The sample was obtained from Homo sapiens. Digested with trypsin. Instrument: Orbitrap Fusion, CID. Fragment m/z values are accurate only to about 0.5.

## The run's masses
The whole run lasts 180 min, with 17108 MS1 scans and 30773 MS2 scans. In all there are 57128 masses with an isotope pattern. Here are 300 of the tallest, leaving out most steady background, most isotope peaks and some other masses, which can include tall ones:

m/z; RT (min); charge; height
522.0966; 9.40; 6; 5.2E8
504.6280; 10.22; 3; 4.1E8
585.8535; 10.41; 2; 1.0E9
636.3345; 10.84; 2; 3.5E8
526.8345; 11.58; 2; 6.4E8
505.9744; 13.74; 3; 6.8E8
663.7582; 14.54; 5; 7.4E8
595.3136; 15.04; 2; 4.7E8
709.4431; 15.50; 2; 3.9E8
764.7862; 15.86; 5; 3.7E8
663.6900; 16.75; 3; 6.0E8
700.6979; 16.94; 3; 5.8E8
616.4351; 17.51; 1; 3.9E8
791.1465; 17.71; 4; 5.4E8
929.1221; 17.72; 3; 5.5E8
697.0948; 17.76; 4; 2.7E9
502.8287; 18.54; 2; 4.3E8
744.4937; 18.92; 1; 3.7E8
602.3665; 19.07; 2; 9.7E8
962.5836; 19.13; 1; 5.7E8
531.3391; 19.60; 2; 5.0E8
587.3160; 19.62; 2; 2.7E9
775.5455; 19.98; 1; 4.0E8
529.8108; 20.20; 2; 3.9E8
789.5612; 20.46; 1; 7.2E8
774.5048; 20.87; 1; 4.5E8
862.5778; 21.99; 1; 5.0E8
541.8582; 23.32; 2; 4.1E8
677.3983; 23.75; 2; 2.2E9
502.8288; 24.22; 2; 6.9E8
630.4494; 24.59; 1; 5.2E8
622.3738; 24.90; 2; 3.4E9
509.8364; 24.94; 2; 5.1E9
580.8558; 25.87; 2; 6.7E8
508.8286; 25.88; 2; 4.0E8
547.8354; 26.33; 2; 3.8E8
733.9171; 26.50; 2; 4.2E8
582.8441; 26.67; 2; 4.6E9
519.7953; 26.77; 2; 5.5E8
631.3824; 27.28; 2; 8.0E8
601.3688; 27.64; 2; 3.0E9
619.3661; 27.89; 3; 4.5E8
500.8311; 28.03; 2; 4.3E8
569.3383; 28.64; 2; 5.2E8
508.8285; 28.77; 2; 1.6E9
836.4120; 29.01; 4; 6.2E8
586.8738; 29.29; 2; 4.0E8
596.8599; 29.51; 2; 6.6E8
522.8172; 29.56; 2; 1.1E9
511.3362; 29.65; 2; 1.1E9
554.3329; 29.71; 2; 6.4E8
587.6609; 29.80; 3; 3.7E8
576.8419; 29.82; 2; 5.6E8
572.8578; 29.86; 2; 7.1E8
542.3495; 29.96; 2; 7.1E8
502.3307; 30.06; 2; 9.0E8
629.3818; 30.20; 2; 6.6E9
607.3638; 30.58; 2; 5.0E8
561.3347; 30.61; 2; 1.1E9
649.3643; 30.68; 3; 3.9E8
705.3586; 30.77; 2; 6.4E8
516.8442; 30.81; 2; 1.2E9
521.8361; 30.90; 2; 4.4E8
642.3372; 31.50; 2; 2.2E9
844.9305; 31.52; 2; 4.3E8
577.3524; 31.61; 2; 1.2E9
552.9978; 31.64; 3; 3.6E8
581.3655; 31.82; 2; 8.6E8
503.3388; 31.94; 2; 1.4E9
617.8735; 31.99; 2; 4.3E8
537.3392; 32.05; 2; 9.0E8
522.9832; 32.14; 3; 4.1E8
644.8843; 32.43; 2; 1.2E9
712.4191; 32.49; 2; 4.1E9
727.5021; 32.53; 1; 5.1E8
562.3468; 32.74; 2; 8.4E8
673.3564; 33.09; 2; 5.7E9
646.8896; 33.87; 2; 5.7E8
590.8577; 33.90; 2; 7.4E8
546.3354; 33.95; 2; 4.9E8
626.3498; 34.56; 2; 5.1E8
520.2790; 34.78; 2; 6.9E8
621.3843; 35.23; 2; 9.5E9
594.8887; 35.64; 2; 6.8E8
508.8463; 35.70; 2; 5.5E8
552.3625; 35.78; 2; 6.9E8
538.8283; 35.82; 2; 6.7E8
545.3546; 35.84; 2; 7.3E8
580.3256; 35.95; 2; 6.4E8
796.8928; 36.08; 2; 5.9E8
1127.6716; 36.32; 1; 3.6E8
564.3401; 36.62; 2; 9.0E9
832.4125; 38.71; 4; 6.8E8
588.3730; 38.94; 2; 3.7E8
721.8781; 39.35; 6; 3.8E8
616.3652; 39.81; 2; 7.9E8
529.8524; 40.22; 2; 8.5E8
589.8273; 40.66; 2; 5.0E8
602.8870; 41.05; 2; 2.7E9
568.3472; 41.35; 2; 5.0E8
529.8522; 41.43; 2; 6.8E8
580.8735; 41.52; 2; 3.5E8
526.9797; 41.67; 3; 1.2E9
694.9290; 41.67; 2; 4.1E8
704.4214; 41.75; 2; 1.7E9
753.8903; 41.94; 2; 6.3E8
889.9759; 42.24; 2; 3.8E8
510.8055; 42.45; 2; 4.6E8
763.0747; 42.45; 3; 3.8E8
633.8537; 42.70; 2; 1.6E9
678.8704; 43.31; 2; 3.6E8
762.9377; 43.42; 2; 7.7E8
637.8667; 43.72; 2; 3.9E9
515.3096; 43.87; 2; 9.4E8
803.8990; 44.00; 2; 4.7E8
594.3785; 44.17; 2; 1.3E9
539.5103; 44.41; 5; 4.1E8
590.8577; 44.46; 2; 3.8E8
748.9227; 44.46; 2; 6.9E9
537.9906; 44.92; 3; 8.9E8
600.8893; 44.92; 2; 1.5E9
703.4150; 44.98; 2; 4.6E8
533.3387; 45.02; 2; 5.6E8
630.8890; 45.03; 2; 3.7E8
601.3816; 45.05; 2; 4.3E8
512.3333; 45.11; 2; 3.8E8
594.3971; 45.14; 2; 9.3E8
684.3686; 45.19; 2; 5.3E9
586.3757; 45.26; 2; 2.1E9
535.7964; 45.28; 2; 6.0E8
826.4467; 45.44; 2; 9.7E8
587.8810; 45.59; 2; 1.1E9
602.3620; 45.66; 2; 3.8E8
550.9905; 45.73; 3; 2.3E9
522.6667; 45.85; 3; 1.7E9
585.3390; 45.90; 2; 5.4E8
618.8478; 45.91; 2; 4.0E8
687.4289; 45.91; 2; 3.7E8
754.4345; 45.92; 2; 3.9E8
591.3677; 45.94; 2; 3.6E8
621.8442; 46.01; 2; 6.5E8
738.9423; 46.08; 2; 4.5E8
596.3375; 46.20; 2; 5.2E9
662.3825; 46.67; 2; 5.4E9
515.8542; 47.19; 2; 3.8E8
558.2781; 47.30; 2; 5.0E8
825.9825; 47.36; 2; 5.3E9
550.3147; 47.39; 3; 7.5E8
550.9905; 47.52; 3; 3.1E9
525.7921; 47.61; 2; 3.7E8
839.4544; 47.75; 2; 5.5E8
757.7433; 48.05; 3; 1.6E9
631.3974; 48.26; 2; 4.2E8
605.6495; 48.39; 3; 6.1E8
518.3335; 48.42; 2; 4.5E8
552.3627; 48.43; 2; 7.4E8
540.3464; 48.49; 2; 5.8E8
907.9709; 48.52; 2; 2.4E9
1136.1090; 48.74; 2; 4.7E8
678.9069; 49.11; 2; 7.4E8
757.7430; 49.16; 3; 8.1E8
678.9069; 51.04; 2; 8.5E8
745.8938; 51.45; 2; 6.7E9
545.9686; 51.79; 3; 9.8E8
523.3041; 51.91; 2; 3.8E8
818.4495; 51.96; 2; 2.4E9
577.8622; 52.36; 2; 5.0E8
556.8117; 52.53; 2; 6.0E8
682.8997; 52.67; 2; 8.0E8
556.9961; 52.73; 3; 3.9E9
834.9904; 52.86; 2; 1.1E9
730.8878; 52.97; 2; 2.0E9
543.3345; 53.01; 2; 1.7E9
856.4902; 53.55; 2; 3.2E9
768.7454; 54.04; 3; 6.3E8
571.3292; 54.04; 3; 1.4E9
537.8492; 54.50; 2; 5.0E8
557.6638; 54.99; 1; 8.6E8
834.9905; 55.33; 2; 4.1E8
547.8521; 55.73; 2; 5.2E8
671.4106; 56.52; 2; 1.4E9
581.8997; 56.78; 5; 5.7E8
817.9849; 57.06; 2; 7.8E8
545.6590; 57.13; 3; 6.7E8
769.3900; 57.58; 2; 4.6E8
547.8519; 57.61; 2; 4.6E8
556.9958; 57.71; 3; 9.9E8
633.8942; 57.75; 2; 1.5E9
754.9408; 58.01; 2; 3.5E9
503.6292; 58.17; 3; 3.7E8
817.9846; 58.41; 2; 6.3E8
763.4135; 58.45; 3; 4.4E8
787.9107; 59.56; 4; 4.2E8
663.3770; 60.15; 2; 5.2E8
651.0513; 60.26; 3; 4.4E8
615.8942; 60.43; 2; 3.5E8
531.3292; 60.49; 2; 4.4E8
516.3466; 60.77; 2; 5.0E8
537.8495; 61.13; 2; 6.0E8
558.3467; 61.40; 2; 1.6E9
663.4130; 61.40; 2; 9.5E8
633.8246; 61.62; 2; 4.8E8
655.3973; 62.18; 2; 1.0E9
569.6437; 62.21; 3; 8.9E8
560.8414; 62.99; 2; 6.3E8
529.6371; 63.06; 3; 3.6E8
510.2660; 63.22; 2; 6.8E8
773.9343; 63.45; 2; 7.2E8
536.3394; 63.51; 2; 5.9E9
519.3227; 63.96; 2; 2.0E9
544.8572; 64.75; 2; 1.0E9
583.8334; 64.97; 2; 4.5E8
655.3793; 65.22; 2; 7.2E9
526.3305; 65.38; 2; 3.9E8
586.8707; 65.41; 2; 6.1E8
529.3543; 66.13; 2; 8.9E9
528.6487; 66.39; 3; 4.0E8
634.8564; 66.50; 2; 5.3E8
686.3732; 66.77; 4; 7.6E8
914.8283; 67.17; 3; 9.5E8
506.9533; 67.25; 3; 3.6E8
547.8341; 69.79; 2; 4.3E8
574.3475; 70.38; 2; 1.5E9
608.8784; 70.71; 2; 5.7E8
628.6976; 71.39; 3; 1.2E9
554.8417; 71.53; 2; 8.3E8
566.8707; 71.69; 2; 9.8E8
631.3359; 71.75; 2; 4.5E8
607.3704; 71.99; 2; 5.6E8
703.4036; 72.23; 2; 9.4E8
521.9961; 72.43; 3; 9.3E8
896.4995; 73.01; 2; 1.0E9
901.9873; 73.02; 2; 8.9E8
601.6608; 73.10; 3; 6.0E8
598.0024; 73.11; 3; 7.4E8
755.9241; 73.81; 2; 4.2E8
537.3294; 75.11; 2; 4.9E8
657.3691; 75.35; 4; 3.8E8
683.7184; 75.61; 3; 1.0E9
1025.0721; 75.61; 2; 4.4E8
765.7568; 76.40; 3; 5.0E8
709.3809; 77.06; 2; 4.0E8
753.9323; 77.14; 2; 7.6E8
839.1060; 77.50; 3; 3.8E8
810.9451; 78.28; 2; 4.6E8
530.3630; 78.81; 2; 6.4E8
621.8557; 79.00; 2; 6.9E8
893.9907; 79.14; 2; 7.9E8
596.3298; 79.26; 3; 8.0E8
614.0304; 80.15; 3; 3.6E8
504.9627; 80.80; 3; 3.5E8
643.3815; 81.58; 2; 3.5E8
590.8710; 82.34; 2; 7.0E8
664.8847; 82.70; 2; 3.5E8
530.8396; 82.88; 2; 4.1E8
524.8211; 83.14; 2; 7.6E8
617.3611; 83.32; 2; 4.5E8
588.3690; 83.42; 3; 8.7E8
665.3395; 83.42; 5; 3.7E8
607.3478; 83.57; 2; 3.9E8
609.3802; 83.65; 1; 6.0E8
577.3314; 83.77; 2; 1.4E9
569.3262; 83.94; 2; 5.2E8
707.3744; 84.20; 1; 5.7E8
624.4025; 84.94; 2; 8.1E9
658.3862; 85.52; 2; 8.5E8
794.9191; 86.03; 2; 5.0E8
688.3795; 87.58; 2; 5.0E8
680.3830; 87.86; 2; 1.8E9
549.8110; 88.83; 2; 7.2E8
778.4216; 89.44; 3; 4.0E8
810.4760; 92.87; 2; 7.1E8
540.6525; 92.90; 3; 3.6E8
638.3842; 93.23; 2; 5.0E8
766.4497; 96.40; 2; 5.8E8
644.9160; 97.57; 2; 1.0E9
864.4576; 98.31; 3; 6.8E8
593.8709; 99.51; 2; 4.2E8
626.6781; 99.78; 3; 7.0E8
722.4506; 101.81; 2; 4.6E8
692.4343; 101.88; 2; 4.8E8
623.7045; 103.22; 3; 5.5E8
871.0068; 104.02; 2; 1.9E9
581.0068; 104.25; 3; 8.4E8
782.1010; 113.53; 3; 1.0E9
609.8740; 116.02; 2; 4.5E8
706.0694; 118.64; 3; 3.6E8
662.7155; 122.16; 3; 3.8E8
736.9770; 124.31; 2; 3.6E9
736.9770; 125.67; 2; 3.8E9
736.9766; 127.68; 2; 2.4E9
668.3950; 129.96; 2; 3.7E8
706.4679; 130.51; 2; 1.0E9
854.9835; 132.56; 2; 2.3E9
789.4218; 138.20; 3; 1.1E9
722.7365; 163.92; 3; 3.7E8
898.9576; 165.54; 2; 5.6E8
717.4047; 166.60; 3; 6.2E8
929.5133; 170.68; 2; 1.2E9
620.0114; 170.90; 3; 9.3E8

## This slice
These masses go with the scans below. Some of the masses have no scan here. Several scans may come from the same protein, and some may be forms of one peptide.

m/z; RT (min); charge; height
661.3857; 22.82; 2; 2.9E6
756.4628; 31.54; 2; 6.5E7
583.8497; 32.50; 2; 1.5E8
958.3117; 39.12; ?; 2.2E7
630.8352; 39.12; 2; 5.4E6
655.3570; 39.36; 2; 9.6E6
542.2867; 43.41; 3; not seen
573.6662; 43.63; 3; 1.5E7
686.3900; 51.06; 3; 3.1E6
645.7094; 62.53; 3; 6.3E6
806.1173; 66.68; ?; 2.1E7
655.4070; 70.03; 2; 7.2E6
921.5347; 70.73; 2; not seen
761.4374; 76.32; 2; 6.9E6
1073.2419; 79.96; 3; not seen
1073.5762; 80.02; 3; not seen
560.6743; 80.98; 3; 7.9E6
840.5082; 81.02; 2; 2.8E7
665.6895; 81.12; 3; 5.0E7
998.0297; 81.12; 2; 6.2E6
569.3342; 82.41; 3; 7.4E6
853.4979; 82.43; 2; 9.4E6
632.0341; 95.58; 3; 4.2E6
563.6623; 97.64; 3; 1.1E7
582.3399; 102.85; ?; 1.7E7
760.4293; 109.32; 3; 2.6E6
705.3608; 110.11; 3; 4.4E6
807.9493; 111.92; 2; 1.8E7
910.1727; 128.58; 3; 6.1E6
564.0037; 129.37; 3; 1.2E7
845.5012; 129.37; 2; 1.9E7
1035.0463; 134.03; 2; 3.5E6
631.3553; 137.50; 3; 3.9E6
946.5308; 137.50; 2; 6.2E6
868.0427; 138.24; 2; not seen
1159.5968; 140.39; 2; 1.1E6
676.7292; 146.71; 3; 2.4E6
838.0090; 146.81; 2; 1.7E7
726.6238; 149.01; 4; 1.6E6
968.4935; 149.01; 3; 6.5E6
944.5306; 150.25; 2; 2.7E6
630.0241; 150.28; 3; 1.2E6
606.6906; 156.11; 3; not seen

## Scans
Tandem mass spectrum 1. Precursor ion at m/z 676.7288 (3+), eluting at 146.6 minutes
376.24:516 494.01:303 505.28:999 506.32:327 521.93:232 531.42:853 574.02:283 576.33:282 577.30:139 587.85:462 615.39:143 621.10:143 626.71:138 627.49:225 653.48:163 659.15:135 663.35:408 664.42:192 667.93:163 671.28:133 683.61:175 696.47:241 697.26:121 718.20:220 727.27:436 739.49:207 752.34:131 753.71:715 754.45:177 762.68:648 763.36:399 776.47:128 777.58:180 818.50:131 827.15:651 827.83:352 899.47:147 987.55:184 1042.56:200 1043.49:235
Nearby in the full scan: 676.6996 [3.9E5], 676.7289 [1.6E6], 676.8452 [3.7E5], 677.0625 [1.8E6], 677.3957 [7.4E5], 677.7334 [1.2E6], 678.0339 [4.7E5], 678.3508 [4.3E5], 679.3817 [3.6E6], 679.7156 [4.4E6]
Assignments: {"376.24": "y1 +K(tmt)", "505.28": "y2 +E", "576.33": "y3 +A", "663.35": "y4 +S", "776.47": "y5 +I", "494.01": "y7++ +PI", "1042.56": "b9", "521.93": "b9++", "626.71": "b11++ +PI", "683.61": "b12++ +I", "727.27": "b13++ +S", "762.68": "b14++ +A", "827.15": "b15++ +E", "506.32": "y2 13C", "577.30": "y3 13C", "664.42": "y4 13C"}
Suggested sequence: IHFPLVTYAPIISAEK(tmt)
Confidence: good, 90%

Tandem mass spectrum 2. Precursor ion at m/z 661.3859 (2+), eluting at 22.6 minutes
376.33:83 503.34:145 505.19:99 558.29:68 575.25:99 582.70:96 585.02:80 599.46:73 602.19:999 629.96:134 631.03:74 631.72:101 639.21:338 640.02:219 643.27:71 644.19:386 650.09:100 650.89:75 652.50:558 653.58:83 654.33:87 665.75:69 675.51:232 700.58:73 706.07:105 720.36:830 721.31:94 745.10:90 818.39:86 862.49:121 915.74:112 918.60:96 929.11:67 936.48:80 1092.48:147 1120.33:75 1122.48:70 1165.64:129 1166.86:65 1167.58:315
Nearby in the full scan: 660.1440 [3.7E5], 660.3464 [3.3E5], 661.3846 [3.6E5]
Assignments: {"376.33": "y1 +K(tmt)", "720.36": "y4 +WTG", "936.48": "y6 +TD", "602.19": "b3 +(tmt)-RTD", "818.39": "y5-NH3", "918.60": "y6-H2O or a6", "652.50": "precursor-H2O++", "721.31": "y4 13C"}
Suggested sequence: (tmt)-RTDWTGK(tmt)
Confidence: fair, 75%

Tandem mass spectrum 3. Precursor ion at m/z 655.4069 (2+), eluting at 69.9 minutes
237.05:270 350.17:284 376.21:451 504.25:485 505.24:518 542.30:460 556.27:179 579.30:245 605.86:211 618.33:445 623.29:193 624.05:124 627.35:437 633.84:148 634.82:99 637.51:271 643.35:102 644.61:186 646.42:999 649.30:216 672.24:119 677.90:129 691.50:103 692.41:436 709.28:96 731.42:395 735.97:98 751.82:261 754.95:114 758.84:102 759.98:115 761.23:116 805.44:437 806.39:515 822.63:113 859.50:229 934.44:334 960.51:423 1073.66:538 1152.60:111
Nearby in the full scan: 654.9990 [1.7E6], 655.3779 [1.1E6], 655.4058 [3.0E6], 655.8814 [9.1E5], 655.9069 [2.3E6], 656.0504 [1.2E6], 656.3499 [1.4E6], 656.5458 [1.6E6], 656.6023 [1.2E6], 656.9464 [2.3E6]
Assignments: {"376.21": "y1 +K(tmt)", "505.24": "y2 +E", "618.33": "y3 +L", "731.42": "y4 +L", "859.50": "y5 +Q", "960.51": "y6 +T", "1073.66": "y7 +L", "605.86": "y8++ +H", "237.05": "b2 +VH", "350.17": "b3 +L", "579.30": "b5 +TQ", "692.41": "b6 +L", "805.44": "b7 +L", "934.44": "b8 +E", "646.42": "precursor-H2O++"}
Suggested sequence: VHLTQLLEK(tmt)
Confidence: firm, 99%

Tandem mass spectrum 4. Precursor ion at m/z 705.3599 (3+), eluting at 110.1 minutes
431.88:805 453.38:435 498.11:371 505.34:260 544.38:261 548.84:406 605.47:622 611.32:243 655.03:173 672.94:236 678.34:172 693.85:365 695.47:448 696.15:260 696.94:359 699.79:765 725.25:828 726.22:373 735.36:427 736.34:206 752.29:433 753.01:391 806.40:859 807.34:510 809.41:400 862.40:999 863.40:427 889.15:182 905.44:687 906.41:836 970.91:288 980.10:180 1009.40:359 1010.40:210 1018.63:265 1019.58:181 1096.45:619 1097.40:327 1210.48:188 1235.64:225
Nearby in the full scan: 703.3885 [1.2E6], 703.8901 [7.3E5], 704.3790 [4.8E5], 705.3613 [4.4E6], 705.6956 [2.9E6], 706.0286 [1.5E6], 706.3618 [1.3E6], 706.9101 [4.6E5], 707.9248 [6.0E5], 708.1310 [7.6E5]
Assignments: {"498.11": "y3 +C(cam)YR", "611.32": "y4 +I", "725.25": "y5 +N", "862.40": "y6 +H", "431.88": "y6++", "1009.40": "y7 +F", "505.34": "y7++", "1096.45": "y8 +S", "548.84": "y8++", "605.47": "y9++ +L", "655.03": "y10++ +V", "678.34": "b4", "735.36": "b5 +G", "806.40": "b6 +A", "905.44": "b7 +V", "1018.63": "b8 +L", "695.47": "b11++ +SFH", "752.29": "b12++ +N", "809.41": "b13++ +I", "889.15": "b14++ +C(cam)", "970.91": "b15++ +Y", "544.38": "b9-H2O++", "726.22": "y5 13C", "736.34": "b5 13C", "807.34": "b6 13C", "863.40": "y6 13C", "1010.40": "y7 13C", "1019.58": "b8 13C", "1097.40": "y8 13C"}
Suggested sequence: (tmt)-AFTEGAVLSFHNIC(cam)YR
Confidence: firm, 99%

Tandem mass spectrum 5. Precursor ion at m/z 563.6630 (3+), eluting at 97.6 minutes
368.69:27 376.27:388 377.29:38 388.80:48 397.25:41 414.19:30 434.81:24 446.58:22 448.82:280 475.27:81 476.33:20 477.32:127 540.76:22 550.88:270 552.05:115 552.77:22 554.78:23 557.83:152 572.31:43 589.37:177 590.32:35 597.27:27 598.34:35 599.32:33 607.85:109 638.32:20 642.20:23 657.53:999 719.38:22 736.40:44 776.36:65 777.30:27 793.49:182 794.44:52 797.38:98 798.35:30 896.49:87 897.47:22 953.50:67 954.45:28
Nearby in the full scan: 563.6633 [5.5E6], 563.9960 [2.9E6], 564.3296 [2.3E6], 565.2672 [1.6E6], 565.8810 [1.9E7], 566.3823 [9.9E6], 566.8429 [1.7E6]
Assignments: {"376.27": "y4", "475.27": "y5 +V", "589.37": "y6 +N", "797.38": "b3 +(tmt)-K(tmt)IP", "550.88": "b6++ +ESS", "607.85": "b7++ +N", "657.53": "b8++ +V", "557.83": "precursor-H2O+++", "377.29": "y4 13C", "476.33": "y5 13C", "590.32": "y6 13C", "798.35": "b3 13C"}
Suggested sequence: (tmt)-K(tmt)IPESSNVGGSR
Confidence: fair, 80%

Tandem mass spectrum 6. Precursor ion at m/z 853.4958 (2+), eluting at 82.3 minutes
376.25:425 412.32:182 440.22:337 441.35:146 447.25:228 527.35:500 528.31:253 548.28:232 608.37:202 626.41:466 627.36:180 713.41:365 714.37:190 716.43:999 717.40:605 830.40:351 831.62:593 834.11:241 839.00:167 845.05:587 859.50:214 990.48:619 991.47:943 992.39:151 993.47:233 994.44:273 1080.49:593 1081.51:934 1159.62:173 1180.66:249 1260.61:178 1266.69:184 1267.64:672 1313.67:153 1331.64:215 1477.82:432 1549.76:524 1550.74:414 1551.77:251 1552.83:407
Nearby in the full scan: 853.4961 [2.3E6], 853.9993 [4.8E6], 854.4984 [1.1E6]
Assignments: {"376.25": "y1 +K(tmt)", "447.25": "y2 +A", "548.28": "y3 +T", "716.43": "y5 +PA", "830.40": "y6 +N", "993.47": "y7 +Y", "1080.49": "y8 +S", "1266.69": "y10 +SV", "440.22": "b2 +(tmt)-PI", "527.35": "b3 +S", "626.41": "b4 +V", "713.41": "b5 +S", "990.48": "b7 +YN", "608.37": "b4-H2O", "1313.67": "b11-NH3", "412.32": "a2", "627.36": "b4 13C", "714.37": "b5 13C", "717.40": "y5 13C"}
Suggested sequence: (tmt)-PISVSYNPATAK(tmt)
Confidence: firm, 99%

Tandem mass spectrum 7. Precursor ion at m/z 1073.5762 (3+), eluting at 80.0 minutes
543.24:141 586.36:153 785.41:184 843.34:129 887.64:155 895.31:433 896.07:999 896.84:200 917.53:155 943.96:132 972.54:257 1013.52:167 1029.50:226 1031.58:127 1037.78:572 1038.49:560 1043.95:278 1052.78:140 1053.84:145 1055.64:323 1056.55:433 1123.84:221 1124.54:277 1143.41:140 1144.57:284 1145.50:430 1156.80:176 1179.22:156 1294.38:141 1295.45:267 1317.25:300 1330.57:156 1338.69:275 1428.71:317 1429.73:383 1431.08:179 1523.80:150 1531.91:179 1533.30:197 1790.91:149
Assignments: {"586.36": "y3 +PLK(tmt)", "1790.91": "y13", "896.07": "y13++", "1037.78": "y16++ +NAV", "1124.54": "y18++ +GD", "1295.45": "y21++ +NVE", "1338.69": "y22++ +S", "543.24": "b3 +(tmt)-SLL", "843.34": "b6 +SNV", "972.54": "b7 +E", "1029.50": "b8 +G", "1144.57": "b9 +D", "1428.71": "b12 +NAV", "1317.25": "b22++", "1145.50": "b19-H2O++ or b19-NH3++"}
Suggested sequence: (tmt)-SLLSNVEGDNAVPMQHNN(deam)RPTQPLK(tmt)
Confidence: speculative, 25%
Other contenders: (tmt)-SLLSNVEGDNAVPMQHNNRPTQ(deam)PLK(tmt) (speculative, 20%); (tmt)-SLLSNVEGDNAVPMQHN(deam)NRPTQPLK(tmt) (speculative, 15%); (tmt)-SLLSNVEGDNAVPMQ(deam)HNNRPTQPLK(tmt) (speculative, 10%)
Localization is not certain.

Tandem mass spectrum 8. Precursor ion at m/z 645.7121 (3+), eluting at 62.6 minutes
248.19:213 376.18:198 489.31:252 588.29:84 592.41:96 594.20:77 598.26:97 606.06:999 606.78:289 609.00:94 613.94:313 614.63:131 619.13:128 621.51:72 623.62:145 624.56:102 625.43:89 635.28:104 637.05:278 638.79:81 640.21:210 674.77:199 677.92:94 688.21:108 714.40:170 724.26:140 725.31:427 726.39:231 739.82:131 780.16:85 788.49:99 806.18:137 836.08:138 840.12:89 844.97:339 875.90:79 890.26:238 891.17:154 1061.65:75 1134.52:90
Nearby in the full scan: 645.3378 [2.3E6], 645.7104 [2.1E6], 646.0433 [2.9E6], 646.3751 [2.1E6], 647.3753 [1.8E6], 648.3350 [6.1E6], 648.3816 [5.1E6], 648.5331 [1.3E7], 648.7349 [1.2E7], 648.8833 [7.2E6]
Assignments: nothing assigned
Suggested sequence: not identified

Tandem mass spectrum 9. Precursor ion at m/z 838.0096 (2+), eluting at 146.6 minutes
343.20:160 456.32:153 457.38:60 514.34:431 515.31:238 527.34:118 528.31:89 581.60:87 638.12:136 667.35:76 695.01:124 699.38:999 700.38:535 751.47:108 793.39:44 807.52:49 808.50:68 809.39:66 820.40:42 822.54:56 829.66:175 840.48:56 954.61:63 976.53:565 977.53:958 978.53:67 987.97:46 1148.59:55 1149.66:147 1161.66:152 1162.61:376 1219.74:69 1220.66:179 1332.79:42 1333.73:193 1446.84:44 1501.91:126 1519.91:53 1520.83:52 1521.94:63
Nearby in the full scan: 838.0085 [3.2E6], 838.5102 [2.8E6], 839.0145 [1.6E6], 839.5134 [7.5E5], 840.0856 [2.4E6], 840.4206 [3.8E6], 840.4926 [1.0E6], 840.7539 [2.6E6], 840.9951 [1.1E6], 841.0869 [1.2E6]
Assignments: {"514.34": "y4", "976.53": "y8", "1148.59": "y10 +GD", "1219.74": "y11 +A", "1332.79": "y12 +L", "667.35": "y12++", "343.20": "b1 +(tmt)-L", "456.32": "b2 +L", "527.34": "b3 +A", "699.38": "b5 +GD", "1161.66": "b9", "581.60": "b9++", "638.12": "b10++ +L", "822.54": "y7-NH3", "808.50": "a6", "457.38": "b2 13C", "700.38": "b5 13C"}
Suggested sequence: (tmt)-LLAGDHPIDLLLR
Confidence: firm, 99%

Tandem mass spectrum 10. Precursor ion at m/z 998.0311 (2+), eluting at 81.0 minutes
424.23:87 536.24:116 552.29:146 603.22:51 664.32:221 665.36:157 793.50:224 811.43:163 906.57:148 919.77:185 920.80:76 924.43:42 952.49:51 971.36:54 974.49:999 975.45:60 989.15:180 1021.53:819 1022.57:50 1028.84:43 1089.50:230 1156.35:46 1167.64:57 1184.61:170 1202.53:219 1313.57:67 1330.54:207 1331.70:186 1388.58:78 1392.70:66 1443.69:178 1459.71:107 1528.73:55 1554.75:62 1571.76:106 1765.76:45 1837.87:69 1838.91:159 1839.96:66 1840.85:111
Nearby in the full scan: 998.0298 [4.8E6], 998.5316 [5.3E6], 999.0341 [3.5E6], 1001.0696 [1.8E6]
Assignments: {"536.24": "y2 +C(cam)K(tmt)", "664.32": "y4 +GA", "811.43": "y5 +F", "974.49": "y6 +Y", "1089.50": "y7 +D", "1202.53": "y8 +L", "1330.54": "y9 +Q", "1443.69": "y10 +L", "1571.76": "y11 +Q", "424.23": "b2 +(tmt)-GH", "552.29": "b3 +Q", "665.36": "b4 +L", "793.50": "b5 +Q", "906.57": "b6 +L", "1021.53": "b7 +D", "1184.61": "b8 +Y", "1331.70": "b9 +F", "1388.58": "b10 +G", "1459.71": "b11 +A", "1554.75": "y11-NH3", "1167.64": "b8-NH3", "989.15": "precursor-H2O++", "975.45": "y6 13C", "1022.57": "b7 13C"}
Suggested sequence: (tmt)-GHQLQLDYFGAC(cam)K(tmt)
Confidence: firm, 99%

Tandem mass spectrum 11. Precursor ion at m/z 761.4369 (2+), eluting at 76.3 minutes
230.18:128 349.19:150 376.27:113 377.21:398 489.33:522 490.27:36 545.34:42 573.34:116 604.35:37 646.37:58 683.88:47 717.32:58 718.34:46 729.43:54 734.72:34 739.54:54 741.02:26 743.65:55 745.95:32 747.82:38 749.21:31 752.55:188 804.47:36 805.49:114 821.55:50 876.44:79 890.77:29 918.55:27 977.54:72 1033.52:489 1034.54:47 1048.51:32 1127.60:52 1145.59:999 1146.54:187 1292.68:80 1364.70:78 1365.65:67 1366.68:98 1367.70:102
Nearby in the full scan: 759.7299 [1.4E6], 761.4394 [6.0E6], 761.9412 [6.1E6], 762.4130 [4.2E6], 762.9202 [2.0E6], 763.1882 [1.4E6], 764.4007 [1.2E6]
Assignments: {"376.27": "y1 +K(tmt)", "489.33": "y2 +L", "604.35": "y3 +D", "805.49": "y5 +SN", "876.44": "y6 +A", "977.54": "y7 +T", "1048.51": "y8 +A", "1145.59": "y9 +P", "573.34": "y9++", "377.21": "b1 +(tmt)-F", "545.34": "b3 +PA", "646.37": "b4 +T", "717.32": "b5 +A", "804.47": "b6 +S", "918.55": "b7 +N", "1033.52": "b8 +D", "1127.60": "y9-H2O", "349.19": "a1", "752.55": "precursor-H2O++", "490.27": "y2 13C", "1034.54": "b8 13C"}
Suggested sequence: (tmt)-FPATASNDLK(tmt)
Confidence: firm, 99%

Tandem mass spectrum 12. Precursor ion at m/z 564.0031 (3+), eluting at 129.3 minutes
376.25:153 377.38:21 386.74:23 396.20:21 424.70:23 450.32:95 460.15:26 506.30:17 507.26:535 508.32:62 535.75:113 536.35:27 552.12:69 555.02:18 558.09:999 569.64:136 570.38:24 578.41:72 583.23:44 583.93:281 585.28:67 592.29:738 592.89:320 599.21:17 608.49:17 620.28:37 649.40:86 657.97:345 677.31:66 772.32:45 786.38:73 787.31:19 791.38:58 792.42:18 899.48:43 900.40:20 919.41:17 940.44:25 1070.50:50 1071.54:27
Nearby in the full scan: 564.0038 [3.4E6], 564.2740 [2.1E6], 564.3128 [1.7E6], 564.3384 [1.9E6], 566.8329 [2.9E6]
Assignments: {"376.25": "y1 +K(tmt)", "507.26": "y2 +M", "620.28": "y3 +I", "677.31": "y4 +G", "791.38": "y5 +N", "396.20": "y5++", "585.28": "b3 +(tmt)-EIL", "786.38": "b5 +SN", "899.48": "b6 +I", "450.32": "b6++", "1070.50": "b8 +NG", "535.75": "b8++", "592.29": "b9++ +I", "657.97": "b10++ +M", "583.23": "b9-H2O++", "558.09": "precursor-H2O+++", "377.38": "y1 13C", "508.32": "y2 13C", "787.31": "b5 13C", "792.42": "y5 13C", "900.40": "b6 13C", "1071.54": "b8 13C"}
Suggested sequence: (tmt)-EILSNINGIMK(tmt)
Confidence: firm, 99%

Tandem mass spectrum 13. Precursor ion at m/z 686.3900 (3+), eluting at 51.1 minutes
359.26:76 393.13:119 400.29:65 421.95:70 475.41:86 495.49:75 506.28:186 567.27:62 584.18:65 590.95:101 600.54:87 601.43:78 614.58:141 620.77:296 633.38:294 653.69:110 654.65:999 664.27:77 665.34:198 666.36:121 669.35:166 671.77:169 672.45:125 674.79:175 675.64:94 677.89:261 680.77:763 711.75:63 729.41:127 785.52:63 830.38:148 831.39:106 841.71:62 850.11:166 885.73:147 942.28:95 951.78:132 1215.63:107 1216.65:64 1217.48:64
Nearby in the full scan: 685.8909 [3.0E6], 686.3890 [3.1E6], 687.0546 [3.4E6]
Assignments: {"359.26": "y3 +AIR", "729.41": "y6 +QIE", "830.38": "y7 +T", "1215.63": "y10 +FTH", "672.45": "y11++ +Q", "421.95": "b5++", "495.49": "b6++ +F", "614.58": "b8++ +TH", "665.34": "b9++ +T", "785.52": "b11++ +QI", "850.11": "b12++ +E", "567.27": "b12+++", "885.73": "b13++ +A", "590.95": "b13+++", "942.28": "b14++ +I", "475.41": "y8-H2O++", "680.77": "precursor-H2O+++", "1216.65": "y10 13C"}
Suggested sequence: (tmt)-RNTIQFTHTQIEAIR
Confidence: good, 90%

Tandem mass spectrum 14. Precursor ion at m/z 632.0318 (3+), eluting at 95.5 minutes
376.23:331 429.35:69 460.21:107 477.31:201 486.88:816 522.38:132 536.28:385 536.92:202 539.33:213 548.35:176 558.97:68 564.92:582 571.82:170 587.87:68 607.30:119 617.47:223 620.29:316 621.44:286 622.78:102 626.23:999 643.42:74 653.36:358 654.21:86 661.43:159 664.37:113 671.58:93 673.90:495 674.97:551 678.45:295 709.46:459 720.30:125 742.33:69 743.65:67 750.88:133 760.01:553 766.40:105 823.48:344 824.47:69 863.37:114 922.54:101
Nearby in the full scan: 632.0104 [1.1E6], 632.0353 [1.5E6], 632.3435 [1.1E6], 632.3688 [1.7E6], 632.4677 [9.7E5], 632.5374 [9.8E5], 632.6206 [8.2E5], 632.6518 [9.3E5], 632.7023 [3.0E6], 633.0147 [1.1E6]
Assignments: {"376.23": "y1 +K(tmt)", "539.33": "y2 +Y", "653.36": "y3 +N", "766.40": "y4 +L", "823.48": "y5 +G", "922.54": "y6 +V", "587.87": "y8++ +HD", "429.35": "b5++", "486.88": "b6++ +D", "536.28": "b7++ +V", "564.92": "b8++ +G", "678.45": "b10++ +LN", "760.01": "b11++ +Y", "522.38": "y2-NH3", "750.88": "b11-H2O++", "720.30": "b4 or y10++", "626.23": "precursor-H2O+++", "654.21": "y3 13C", "824.47": "y5 13C"}
Suggested sequence: (tmt)-ILTYHDVGLNYK(tmt)
Confidence: firm, 99%

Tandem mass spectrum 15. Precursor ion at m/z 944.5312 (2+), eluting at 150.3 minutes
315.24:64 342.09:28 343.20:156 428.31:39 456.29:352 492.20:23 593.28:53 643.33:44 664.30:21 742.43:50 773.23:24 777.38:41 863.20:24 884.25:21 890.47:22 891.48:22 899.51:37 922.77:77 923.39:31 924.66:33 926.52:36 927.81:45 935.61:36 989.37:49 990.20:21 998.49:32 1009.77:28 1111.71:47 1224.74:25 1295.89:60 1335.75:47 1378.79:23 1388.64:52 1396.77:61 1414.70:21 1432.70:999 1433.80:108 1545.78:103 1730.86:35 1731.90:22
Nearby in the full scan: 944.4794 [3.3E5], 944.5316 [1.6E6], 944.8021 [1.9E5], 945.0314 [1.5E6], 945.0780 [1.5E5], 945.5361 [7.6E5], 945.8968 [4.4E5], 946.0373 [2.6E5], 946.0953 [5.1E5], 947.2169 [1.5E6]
Assignments: {"492.20": "y4", "593.28": "y5 +T", "664.30": "y6 +A", "777.38": "y7 +L", "890.47": "y8 +I", "1335.75": "y12", "1432.70": "y13 +P", "1545.78": "y14 +I", "343.20": "b1 +(tmt)-L", "456.29": "b2 +I", "899.51": "b6", "998.49": "b7 +V", "1111.71": "b8 +I", "1224.74": "b9 +L", "1295.89": "b10 +A", "1396.77": "b11 +T", "1414.70": "y13-H2O", "1378.79": "b11-H2O", "315.24": "a1", "428.31": "a2", "742.43": "a5", "935.61": "precursor-H2O++", "1433.80": "y13 13C"}
Suggested sequence: (tmt)-LIPGC(cam)EVILATPYGR
Confidence: firm, 99%

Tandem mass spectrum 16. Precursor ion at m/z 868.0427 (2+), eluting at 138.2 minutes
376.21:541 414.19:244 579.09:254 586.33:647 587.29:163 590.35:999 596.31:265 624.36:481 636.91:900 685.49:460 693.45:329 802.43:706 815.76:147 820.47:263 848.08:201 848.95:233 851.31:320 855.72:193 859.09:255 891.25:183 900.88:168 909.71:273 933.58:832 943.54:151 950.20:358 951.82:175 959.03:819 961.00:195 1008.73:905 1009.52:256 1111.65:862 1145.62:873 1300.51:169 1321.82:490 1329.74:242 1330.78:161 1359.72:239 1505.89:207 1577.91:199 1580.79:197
Assignments: {"376.21": "y1 +K(tmt)", "590.35": "y3 +TI", "802.43": "y5 +PD", "1111.65": "y8 +PVI", "1321.82": "y10 +PL", "414.19": "b2 +(tmt)-PS", "624.36": "b4 +PL", "820.47": "b6 +PV", "933.58": "b7 +I", "1145.62": "b9 +PD", "1359.72": "b11 +TI", "596.31": "a4", "693.45": "a5", "859.09": "precursor-H2O++"}
Suggested sequence: (tmt)-PSPLPVIPDTIK(tmt)
Confidence: firm, 99%

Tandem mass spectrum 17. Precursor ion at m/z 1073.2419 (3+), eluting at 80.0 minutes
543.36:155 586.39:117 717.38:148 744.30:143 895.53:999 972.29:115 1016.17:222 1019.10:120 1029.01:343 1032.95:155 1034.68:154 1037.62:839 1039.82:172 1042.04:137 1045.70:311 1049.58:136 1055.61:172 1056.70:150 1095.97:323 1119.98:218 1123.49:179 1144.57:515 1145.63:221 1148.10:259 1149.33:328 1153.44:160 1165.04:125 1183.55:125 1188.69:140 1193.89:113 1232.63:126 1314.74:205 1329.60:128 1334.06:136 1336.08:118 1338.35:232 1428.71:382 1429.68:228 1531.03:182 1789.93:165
Assignments: {"586.39": "y3 +PLK(tmt)", "717.38": "y10++", "1789.93": "y13 +PMQ", "895.53": "y13++", "1037.62": "y16++ +NAV", "1123.49": "y18++ +GD", "1338.35": "y22++", "543.36": "b3 +(tmt)-SLL", "744.30": "b5 +SN", "1144.57": "b9", "1329.60": "b11 +NA", "1428.71": "b12 +V", "1153.44": "b19++", "1145.63": "b9 13C", "1429.68": "b12 13C"}
Suggested sequence: (tmt)-SLLSNVEGDNAVPMQHNNRPTQPLK(tmt)
Confidence: good, 90%

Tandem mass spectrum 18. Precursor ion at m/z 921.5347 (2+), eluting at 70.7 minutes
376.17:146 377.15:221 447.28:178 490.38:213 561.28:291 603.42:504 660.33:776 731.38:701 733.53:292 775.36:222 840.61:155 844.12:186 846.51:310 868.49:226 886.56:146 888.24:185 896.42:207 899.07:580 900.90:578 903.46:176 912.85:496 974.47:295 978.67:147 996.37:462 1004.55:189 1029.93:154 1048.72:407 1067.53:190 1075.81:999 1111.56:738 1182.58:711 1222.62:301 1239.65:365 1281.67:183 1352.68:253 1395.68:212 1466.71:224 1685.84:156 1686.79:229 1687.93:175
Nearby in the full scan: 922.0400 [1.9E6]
Assignments: {"376.17": "y1 +K(tmt)", "447.28": "y2 +A", "561.28": "y3 +N", "660.33": "y4 +V", "775.36": "y5 +D", "846.51": "y6 +A", "974.47": "y7 +Q", "1111.56": "y8 +H", "1239.65": "y9 +Q", "1352.68": "y10 +L", "733.53": "y11++ +L", "377.15": "b1 +(tmt)-F", "490.38": "b2 +L", "603.42": "b3 +L", "731.38": "b4 +Q", "868.49": "b5 +H", "996.37": "b6 +Q", "1067.53": "b7 +A", "1182.58": "b8 +D", "1281.67": "b9 +V", "1395.68": "b10 +N", "1466.71": "b11 +A", "1222.62": "y9-NH3", "840.61": "a5", "912.85": "precursor-H2O++"}
Suggested sequence: (tmt)-FLLQHQADVNAK(tmt)
Confidence: firm, 99%

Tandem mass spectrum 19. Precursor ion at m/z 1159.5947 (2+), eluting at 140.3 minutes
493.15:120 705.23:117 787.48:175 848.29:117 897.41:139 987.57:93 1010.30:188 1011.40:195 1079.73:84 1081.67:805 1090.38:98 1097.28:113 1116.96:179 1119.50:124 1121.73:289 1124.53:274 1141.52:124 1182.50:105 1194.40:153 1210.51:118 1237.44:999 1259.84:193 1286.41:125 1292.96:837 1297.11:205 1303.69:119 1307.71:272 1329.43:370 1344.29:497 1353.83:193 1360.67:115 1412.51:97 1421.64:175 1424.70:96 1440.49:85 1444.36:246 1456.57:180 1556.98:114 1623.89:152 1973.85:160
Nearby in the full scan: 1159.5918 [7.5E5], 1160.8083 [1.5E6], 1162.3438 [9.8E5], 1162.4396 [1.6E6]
Assignments: {"1081.67": "y7", "1194.40": "y8 +I", "1307.71": "y9 +I", "1421.64": "y10 +N", "1973.85": "y14", "987.57": "y14++", "897.41": "b5", "1011.40": "b6 +N", "1124.53": "b7 +I", "1237.44": "b8 +I"}
Suggested sequence: (tmt)-DQTC(cam)YNIIPLYNSMK(tmt)
Confidence: good, 90%

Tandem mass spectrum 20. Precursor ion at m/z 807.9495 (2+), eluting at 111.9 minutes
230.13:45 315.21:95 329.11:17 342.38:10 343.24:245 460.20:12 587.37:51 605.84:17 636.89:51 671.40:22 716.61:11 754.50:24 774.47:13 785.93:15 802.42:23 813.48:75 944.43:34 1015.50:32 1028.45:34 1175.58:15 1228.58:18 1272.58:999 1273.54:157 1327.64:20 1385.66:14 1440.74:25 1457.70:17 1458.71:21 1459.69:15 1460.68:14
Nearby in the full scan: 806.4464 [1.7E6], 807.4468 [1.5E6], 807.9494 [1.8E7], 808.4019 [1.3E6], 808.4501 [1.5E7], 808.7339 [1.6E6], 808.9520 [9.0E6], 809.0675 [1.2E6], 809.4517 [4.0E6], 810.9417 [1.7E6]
Assignments: {"587.37": "y5", "813.48": "y7 +PE", "944.43": "y8 +M", "1015.50": "y9 +A", "1272.58": "y11 +PC(cam)", "636.89": "y11++", "343.24": "b1 +(tmt)-I", "671.40": "b4 +PC(cam)A", "802.42": "b5 +M", "1028.45": "b7 +PE", "1228.58": "b9 +TV", "1327.64": "b10 +V", "1440.74": "b11 +I", "315.21": "a1", "1273.54": "y11 13C"}
Suggested sequence: (tmt)-IPC(cam)AMPETVVIR
Confidence: firm, 99%

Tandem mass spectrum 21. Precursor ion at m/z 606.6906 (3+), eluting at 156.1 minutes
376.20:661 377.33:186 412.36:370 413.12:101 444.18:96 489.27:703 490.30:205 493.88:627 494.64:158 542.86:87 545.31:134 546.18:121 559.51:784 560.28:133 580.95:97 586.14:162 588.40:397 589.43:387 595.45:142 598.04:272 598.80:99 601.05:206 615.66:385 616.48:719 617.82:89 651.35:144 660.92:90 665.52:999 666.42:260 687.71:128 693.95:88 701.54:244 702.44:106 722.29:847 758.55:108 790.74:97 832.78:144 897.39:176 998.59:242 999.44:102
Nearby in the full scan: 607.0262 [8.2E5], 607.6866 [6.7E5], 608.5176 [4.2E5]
Assignments: {"376.20": "y1 +K(tmt)", "489.27": "y2 +L", "588.40": "y3 +V", "701.54": "y4 +L", "444.18": "b2 +(tmt)-VD", "412.36": "b5++ +LEH", "493.88": "b6++ +Y", "559.51": "b7++ +M", "615.66": "b8++ +L", "665.52": "b9++ +V", "722.29": "b10++ +L", "601.05": "precursor-H2O+++", "377.33": "y1 13C", "490.30": "y2 13C", "702.44": "y4 13C"}
Suggested sequence: (tmt)-VDLEHYMLVLK(tmt)
Confidence: firm, 99%

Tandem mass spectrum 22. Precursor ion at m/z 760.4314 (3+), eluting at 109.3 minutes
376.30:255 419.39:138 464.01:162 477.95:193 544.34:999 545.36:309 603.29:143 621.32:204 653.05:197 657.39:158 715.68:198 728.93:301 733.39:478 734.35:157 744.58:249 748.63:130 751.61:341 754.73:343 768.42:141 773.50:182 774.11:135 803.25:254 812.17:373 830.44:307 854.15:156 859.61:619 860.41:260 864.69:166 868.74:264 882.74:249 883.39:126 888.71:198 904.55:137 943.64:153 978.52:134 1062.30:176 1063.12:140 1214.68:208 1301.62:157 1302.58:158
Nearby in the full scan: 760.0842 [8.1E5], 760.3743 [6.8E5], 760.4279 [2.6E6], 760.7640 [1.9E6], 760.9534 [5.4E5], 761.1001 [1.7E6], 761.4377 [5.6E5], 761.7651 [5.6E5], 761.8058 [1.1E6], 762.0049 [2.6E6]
Assignments: {"376.30": "y1 +K(tmt)", "544.34": "y3 +PA", "657.39": "y4 +L", "744.58": "y5 +S", "978.52": "y7 +PH", "1214.68": "b9", "1301.62": "b10 +S", "768.42": "b12++ +PH", "812.17": "b13++ +S", "868.74": "b14++ +L", "859.61": "b14-H2O++", "943.64": "b16-H2O++", "545.36": "y3 13C", "1302.58": "b10 13C"}
Suggested sequence: (tmt)-MVNPTTVLESPHSLPAK(tmt)
Confidence: good, 90%

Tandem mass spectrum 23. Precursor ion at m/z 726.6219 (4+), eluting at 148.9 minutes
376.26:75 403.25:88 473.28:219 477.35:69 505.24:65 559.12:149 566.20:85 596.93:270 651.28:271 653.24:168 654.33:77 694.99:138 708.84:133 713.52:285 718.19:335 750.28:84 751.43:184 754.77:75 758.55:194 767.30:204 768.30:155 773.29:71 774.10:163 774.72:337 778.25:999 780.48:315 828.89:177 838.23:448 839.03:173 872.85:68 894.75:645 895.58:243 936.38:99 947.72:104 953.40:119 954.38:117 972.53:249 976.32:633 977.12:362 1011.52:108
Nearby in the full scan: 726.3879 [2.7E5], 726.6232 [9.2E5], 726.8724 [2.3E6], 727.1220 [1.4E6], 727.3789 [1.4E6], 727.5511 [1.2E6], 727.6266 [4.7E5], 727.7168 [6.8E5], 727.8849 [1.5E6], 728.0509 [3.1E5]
Assignments: {"403.25": "y3 +NNR", "566.20": "y4 +Y", "653.24": "y5 +S", "767.30": "y6 +N", "953.40": "y7 +W", "477.35": "y7++", "773.29": "b12++", "838.23": "b13++ +E", "894.75": "b14++ +L", "976.32": "b15++ +Y", "750.28": "y6-NH3", "936.38": "y7-NH3", "828.89": "b13-H2O++"}
Suggested sequence: (tmt)-NIITHAPNLDNIELYWNSYNNR
Confidence: good, 90%

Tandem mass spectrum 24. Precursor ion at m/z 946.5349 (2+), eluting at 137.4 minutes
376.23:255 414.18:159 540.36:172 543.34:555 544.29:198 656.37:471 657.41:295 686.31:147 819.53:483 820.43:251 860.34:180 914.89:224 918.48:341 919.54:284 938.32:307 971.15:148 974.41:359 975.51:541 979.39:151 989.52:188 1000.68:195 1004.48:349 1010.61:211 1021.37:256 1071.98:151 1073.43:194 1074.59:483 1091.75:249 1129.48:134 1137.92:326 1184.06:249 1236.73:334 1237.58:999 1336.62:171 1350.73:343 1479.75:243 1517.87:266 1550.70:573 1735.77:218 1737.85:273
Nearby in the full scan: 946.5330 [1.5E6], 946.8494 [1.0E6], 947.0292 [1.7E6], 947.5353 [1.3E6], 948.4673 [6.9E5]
Assignments: {"376.23": "y1 +K(tmt)", "686.31": "y3 +FY", "860.34": "y5 +SS", "974.41": "y6 +N", "1073.43": "y7 +V", "1236.73": "y8 +Y", "414.18": "b2 +(tmt)-LA", "543.34": "b3 +E", "656.37": "b4 +I", "819.53": "b5 +Y", "918.48": "b6 +V", "1336.62": "b10-NH3", "938.32": "precursor-NH3++", "544.29": "b3 13C", "820.43": "b5 13C"}
Suggested sequence: (tmt)-LAEIYVNSSFYK(tmt)
Confidence: firm, 99%

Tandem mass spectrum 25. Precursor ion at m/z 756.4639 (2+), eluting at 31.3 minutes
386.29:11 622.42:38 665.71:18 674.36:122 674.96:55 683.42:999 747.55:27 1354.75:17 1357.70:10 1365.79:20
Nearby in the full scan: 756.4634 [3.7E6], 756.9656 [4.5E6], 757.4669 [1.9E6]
Assignments: nothing assigned
Suggested sequence: no confident match

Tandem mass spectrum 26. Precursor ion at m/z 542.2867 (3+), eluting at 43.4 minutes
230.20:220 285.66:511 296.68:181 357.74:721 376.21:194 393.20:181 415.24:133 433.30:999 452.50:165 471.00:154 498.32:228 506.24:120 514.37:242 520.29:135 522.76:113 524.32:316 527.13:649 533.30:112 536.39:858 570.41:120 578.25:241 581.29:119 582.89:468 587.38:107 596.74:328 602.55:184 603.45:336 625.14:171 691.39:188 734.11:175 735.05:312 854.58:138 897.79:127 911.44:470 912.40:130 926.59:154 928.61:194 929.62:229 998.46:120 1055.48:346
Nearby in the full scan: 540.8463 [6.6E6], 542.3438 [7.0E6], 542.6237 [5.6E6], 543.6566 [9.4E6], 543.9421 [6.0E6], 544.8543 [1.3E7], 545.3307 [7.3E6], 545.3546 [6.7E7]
Assignments: {"376.21": "y1 +K(tmt)", "433.30": "y2 +G", "570.41": "y3 +H", "285.66": "y3++", "357.74": "y5++ +SG", "522.76": "y8++ +SQD", "581.29": "b3 +(tmt)-FGF", "911.44": "b6 +SQD", "998.46": "b7 +S", "1055.48": "b8 +G", "415.24": "y6++ or y2-H2O", "596.74": "b9++ or y9++", "625.14": "y10++ or b10++", "536.39": "precursor-H2O+++", "912.40": "b6 13C"}
Suggested sequence: (tmt)-FGFSQDSGHGK(tmt)
Confidence: firm, 98%

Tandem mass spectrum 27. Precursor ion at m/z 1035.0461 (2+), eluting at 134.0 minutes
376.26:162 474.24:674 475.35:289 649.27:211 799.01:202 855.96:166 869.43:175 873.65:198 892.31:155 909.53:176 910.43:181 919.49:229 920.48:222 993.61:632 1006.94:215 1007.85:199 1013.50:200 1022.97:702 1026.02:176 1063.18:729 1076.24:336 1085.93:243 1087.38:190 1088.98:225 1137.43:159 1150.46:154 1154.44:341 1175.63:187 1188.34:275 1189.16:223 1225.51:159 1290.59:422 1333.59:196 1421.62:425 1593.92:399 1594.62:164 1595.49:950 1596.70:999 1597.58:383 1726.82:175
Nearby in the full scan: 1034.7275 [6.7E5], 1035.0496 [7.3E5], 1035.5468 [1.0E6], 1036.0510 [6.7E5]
Assignments: {"376.26": "y1 +K(tmt)", "649.27": "y4 +GSE", "909.53": "y6 +EM", "1150.46": "y8 +QL", "1595.49": "y12", "1726.82": "y13 +M", "474.24": "b2 +(tmt)-LM", "919.49": "b6", "892.31": "y6-NH3", "1333.59": "y10-H2O", "1026.02": "precursor-H2O++", "475.35": "b2 13C"}
Suggested sequence: (tmt)-LMPFSNQLEMGSEK(tmt)
Confidence: firm, 99%

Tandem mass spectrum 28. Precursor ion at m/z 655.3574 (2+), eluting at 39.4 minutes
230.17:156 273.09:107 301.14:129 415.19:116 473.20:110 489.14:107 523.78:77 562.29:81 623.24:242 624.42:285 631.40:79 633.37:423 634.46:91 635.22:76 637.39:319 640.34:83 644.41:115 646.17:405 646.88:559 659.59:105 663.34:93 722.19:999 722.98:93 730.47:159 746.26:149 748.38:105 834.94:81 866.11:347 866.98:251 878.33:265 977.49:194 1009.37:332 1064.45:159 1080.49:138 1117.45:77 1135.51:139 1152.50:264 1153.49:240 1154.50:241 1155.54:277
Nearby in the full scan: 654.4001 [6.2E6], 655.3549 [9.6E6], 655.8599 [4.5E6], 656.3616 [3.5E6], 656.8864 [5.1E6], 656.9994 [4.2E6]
Assignments: {"748.38": "y7", "1009.37": "y9 +NF", "301.14": "b1 +(tmt)-A", "415.19": "b2 +N", "562.29": "b3 +F", "663.34": "b4 +T", "878.33": "b6 +TN", "977.49": "b7 +V", "1064.45": "b8 +S", "1135.51": "b9 +A", "746.26": "b5-H2O", "1117.45": "b9-H2O", "273.09": "a1", "646.17": "precursor-H2O++"}
Suggested sequence: (tmt)-ANFTTNVSAR
Confidence: firm, 99%

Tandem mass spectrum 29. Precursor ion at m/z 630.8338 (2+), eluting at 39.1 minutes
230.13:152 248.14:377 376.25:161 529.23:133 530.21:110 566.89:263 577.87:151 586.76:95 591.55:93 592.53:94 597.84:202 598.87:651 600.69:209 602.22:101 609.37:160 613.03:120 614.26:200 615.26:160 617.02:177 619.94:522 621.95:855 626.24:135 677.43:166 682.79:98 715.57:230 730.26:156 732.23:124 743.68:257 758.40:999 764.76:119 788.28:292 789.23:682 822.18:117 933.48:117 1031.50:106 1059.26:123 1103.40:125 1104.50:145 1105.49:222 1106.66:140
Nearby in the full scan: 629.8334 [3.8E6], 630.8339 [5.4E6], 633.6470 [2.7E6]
Assignments: nothing assigned
Suggested sequence: not identified

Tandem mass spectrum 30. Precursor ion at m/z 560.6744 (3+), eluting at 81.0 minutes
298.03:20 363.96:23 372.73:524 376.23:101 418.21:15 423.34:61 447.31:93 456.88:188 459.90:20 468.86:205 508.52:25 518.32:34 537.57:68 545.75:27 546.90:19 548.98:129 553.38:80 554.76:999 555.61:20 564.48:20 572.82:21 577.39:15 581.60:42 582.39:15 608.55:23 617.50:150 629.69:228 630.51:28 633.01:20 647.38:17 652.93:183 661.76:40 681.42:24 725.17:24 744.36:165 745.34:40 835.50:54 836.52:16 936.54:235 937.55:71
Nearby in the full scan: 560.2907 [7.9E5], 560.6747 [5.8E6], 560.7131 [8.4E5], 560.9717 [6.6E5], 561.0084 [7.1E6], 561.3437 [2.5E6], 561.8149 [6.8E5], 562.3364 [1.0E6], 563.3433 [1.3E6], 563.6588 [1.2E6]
Assignments: {"376.23": "y1 +K(tmt)", "447.31": "y2 +A", "518.32": "y3 +A", "647.38": "y4 +E", "744.36": "y5 +P", "372.73": "y5++", "423.34": "y6++ +T", "553.38": "b3 +(tmt)-PLL", "835.50": "b6 +PGQ", "936.54": "b7 +T", "468.86": "b7++", "617.50": "b10++ +PEA", "652.93": "b11++ +A", "572.82": "b9-H2O++", "554.76": "precursor-H2O+++", "745.34": "y5 13C", "836.52": "b6 13C", "937.55": "b7 13C"}
Suggested sequence: (tmt)-PLLPGQTPEAAK(tmt)
Confidence: firm, 99%

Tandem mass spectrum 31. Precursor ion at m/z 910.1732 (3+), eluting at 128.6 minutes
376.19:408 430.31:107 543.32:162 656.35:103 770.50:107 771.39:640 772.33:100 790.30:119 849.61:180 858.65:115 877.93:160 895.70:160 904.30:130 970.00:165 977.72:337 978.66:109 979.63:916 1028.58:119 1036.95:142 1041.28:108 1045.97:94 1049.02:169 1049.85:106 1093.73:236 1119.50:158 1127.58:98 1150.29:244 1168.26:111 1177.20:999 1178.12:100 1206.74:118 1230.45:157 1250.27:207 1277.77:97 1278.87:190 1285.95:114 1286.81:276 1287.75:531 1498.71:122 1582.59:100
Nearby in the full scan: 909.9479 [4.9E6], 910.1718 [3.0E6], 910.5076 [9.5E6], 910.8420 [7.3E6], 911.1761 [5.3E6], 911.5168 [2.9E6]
Assignments: {"376.19": "y1 +K(tmt)", "790.30": "y5", "1498.71": "y12", "979.63": "y16++", "1036.95": "y17++ +D", "1093.73": "y18++ +L", "1150.29": "y19++ +L", "1206.74": "y20++ +I", "430.31": "b2 +(tmt)-SI", "543.32": "b3 +L", "656.35": "b4 +L", "771.39": "b5 +D", "849.61": "b14++", "970.00": "b16++ +LQ", "1119.50": "b19++ +GIE", "1177.20": "b20++ +D", "1127.58": "y8-H2O", "1045.97": "b18-H2O++", "1168.26": "b20-H2O++", "904.30": "precursor-H2O+++"}
Suggested sequence: (tmt)-SILLDMATRPAGQNLQGIEDK(tmt)
Confidence: firm, 99%

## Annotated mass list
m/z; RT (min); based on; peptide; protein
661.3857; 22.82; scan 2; (tmt)-RTDWTGK(tmt) (uncertain); PHIP, if the peptide is right
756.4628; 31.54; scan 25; unlabelled; -
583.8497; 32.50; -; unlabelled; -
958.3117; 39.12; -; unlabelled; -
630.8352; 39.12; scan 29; unlabelled; -
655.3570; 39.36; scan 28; (tmt)-ANFTTNVSAR; ANK1
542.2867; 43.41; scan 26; (tmt)-FGFSQDSGHGK(tmt); LZTS1
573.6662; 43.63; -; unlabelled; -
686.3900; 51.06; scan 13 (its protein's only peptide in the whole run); (tmt)-RNTIQFTHTQIEAIR; AQR (rests on one peptide)
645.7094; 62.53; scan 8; unlabelled; -
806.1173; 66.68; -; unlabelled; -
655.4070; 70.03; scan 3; VHLTQLLEK(tmt); PHYHIPL
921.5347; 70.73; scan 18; (tmt)-FLLQHQADVNAK(tmt); ANK1
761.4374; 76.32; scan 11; (tmt)-FPATASNDLK(tmt); ABCG2
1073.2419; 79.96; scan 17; (tmt)-SLLSNVEGDNAVPMQHNNRPTQPLK(tmt); CA1
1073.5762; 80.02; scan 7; (tmt)-SLLSNVEGDNAVPMQHNN(deam)RPTQPLK(tmt) (only a guess); CA1, if the peptide is right
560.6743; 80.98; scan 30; (tmt)-PLLPGQTPEAAK(tmt); NDRG2
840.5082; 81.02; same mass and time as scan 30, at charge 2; (tmt)-PLLPGQTPEAAK(tmt); NDRG2
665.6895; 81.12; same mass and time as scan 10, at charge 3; (tmt)-GHQLQLDYFGAC(cam)K(tmt); SPARCL1
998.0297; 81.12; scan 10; (tmt)-GHQLQLDYFGAC(cam)K(tmt); SPARCL1
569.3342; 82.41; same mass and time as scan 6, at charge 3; (tmt)-PISVSYNPATAK(tmt); CA1
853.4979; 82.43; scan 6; (tmt)-PISVSYNPATAK(tmt); CA1
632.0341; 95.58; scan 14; (tmt)-ILTYHDVGLNYK(tmt); NDRG2
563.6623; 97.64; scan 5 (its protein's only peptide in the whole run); (tmt)-K(tmt)IPESSNVGGSR (uncertain); DCLRE1A, if the peptide is right (rests on one peptide)
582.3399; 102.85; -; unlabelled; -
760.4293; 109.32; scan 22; (tmt)-MVNPTTVLESPHSLPAK(tmt); HUWE1
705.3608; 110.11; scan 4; (tmt)-AFTEGAVLSFHNIC(cam)YR; ABCG2
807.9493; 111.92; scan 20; (tmt)-IPC(cam)AMPETVVIR; ANK1
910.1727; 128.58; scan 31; (tmt)-SILLDMATRPAGQNLQGIEDK(tmt); PHIP
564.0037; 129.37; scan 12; (tmt)-EILSNINGIMK(tmt); ABCG2
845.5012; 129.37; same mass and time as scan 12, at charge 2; (tmt)-EILSNINGIMK(tmt); ABCG2
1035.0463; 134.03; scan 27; (tmt)-LMPFSNQLEMGSEK(tmt); LZTS1
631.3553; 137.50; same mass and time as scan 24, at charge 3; (tmt)-LAEIYVNSSFYK(tmt); ABCG2
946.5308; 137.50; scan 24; (tmt)-LAEIYVNSSFYK(tmt); ABCG2
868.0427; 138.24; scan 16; (tmt)-PSPLPVIPDTIK(tmt); HUWE1
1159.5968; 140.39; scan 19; (tmt)-DQTC(cam)YNIIPLYNSMK(tmt); PHIP
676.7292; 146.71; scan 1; IHFPLVTYAPIISAEK(tmt); TUBA8
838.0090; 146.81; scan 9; (tmt)-LLAGDHPIDLLLR; SPARCL1
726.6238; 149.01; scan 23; (tmt)-NIITHAPNLDNIELYWNSYNNR; NDRG2
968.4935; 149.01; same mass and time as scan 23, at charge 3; (tmt)-NIITHAPNLDNIELYWNSYNNR; NDRG2
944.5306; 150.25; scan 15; (tmt)-LIPGC(cam)EVILATPYGR; DENND4C
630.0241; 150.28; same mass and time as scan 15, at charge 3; (tmt)-LIPGC(cam)EVILATPYGR; DENND4C
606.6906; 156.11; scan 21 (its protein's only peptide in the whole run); (tmt)-VDLEHYMLVLK(tmt); FAM118A (rests on one peptide)

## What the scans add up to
- Scans 4, 11, 12 and 24: 4 peptides of Broad substrate specificity ATP-binding cassette transporter ABCG2 (ABCG2, Q9UNQ0). These scans cover residues 20-45, 62-72 and 332-343 of its 655 residues.
- Scans 6 and 17: 2 peptides of Carbonic anhydrase 1 (CA1, P00915). These scans cover residues 47-58 and 229-253 of its 261 residues. Scan 7 may belong here too.
- Scans 9 and 10: 2 peptides of SPARC-like protein 1 (SPARCL1, Q14515). These scans cover residues 498-510 and 567-579 of its 664 residues.
- Scans 14, 23 and 30: 3 peptides of Protein NDRG2 (NDRG2, Q9UN36). These scans cover residues 14-25, 65-76 and 219-240 of its 371 residues.
- Scans 16 and 22: 2 peptides of E3 ubiquitin-protein ligase HUWE1 (HUWE1, Q7Z6Z7). These scans cover residues 1209-1225 and 1932-1943 of its 4374 residues.
- Scans 18, 20 and 28: 3 peptides of Ankyrin-1 (ANK1, P16157). These scans cover residues 719-730, 862-873 and 1201-1210 of its 1881 residues.
- Scans 19 and 31: 2 peptides of PH-interacting protein (PHIP, Q8WWQ0). These scans cover residues 401-421 and 1262-1276 of its 1821 residues. Scan 2 may belong here too.
- Scans 26 and 27: 2 peptides of Leucine zipper putative tumor suppressor 1 (LZTS1, Q9Y250). These scans cover residues 44-54 and 106-119 of its 596 residues.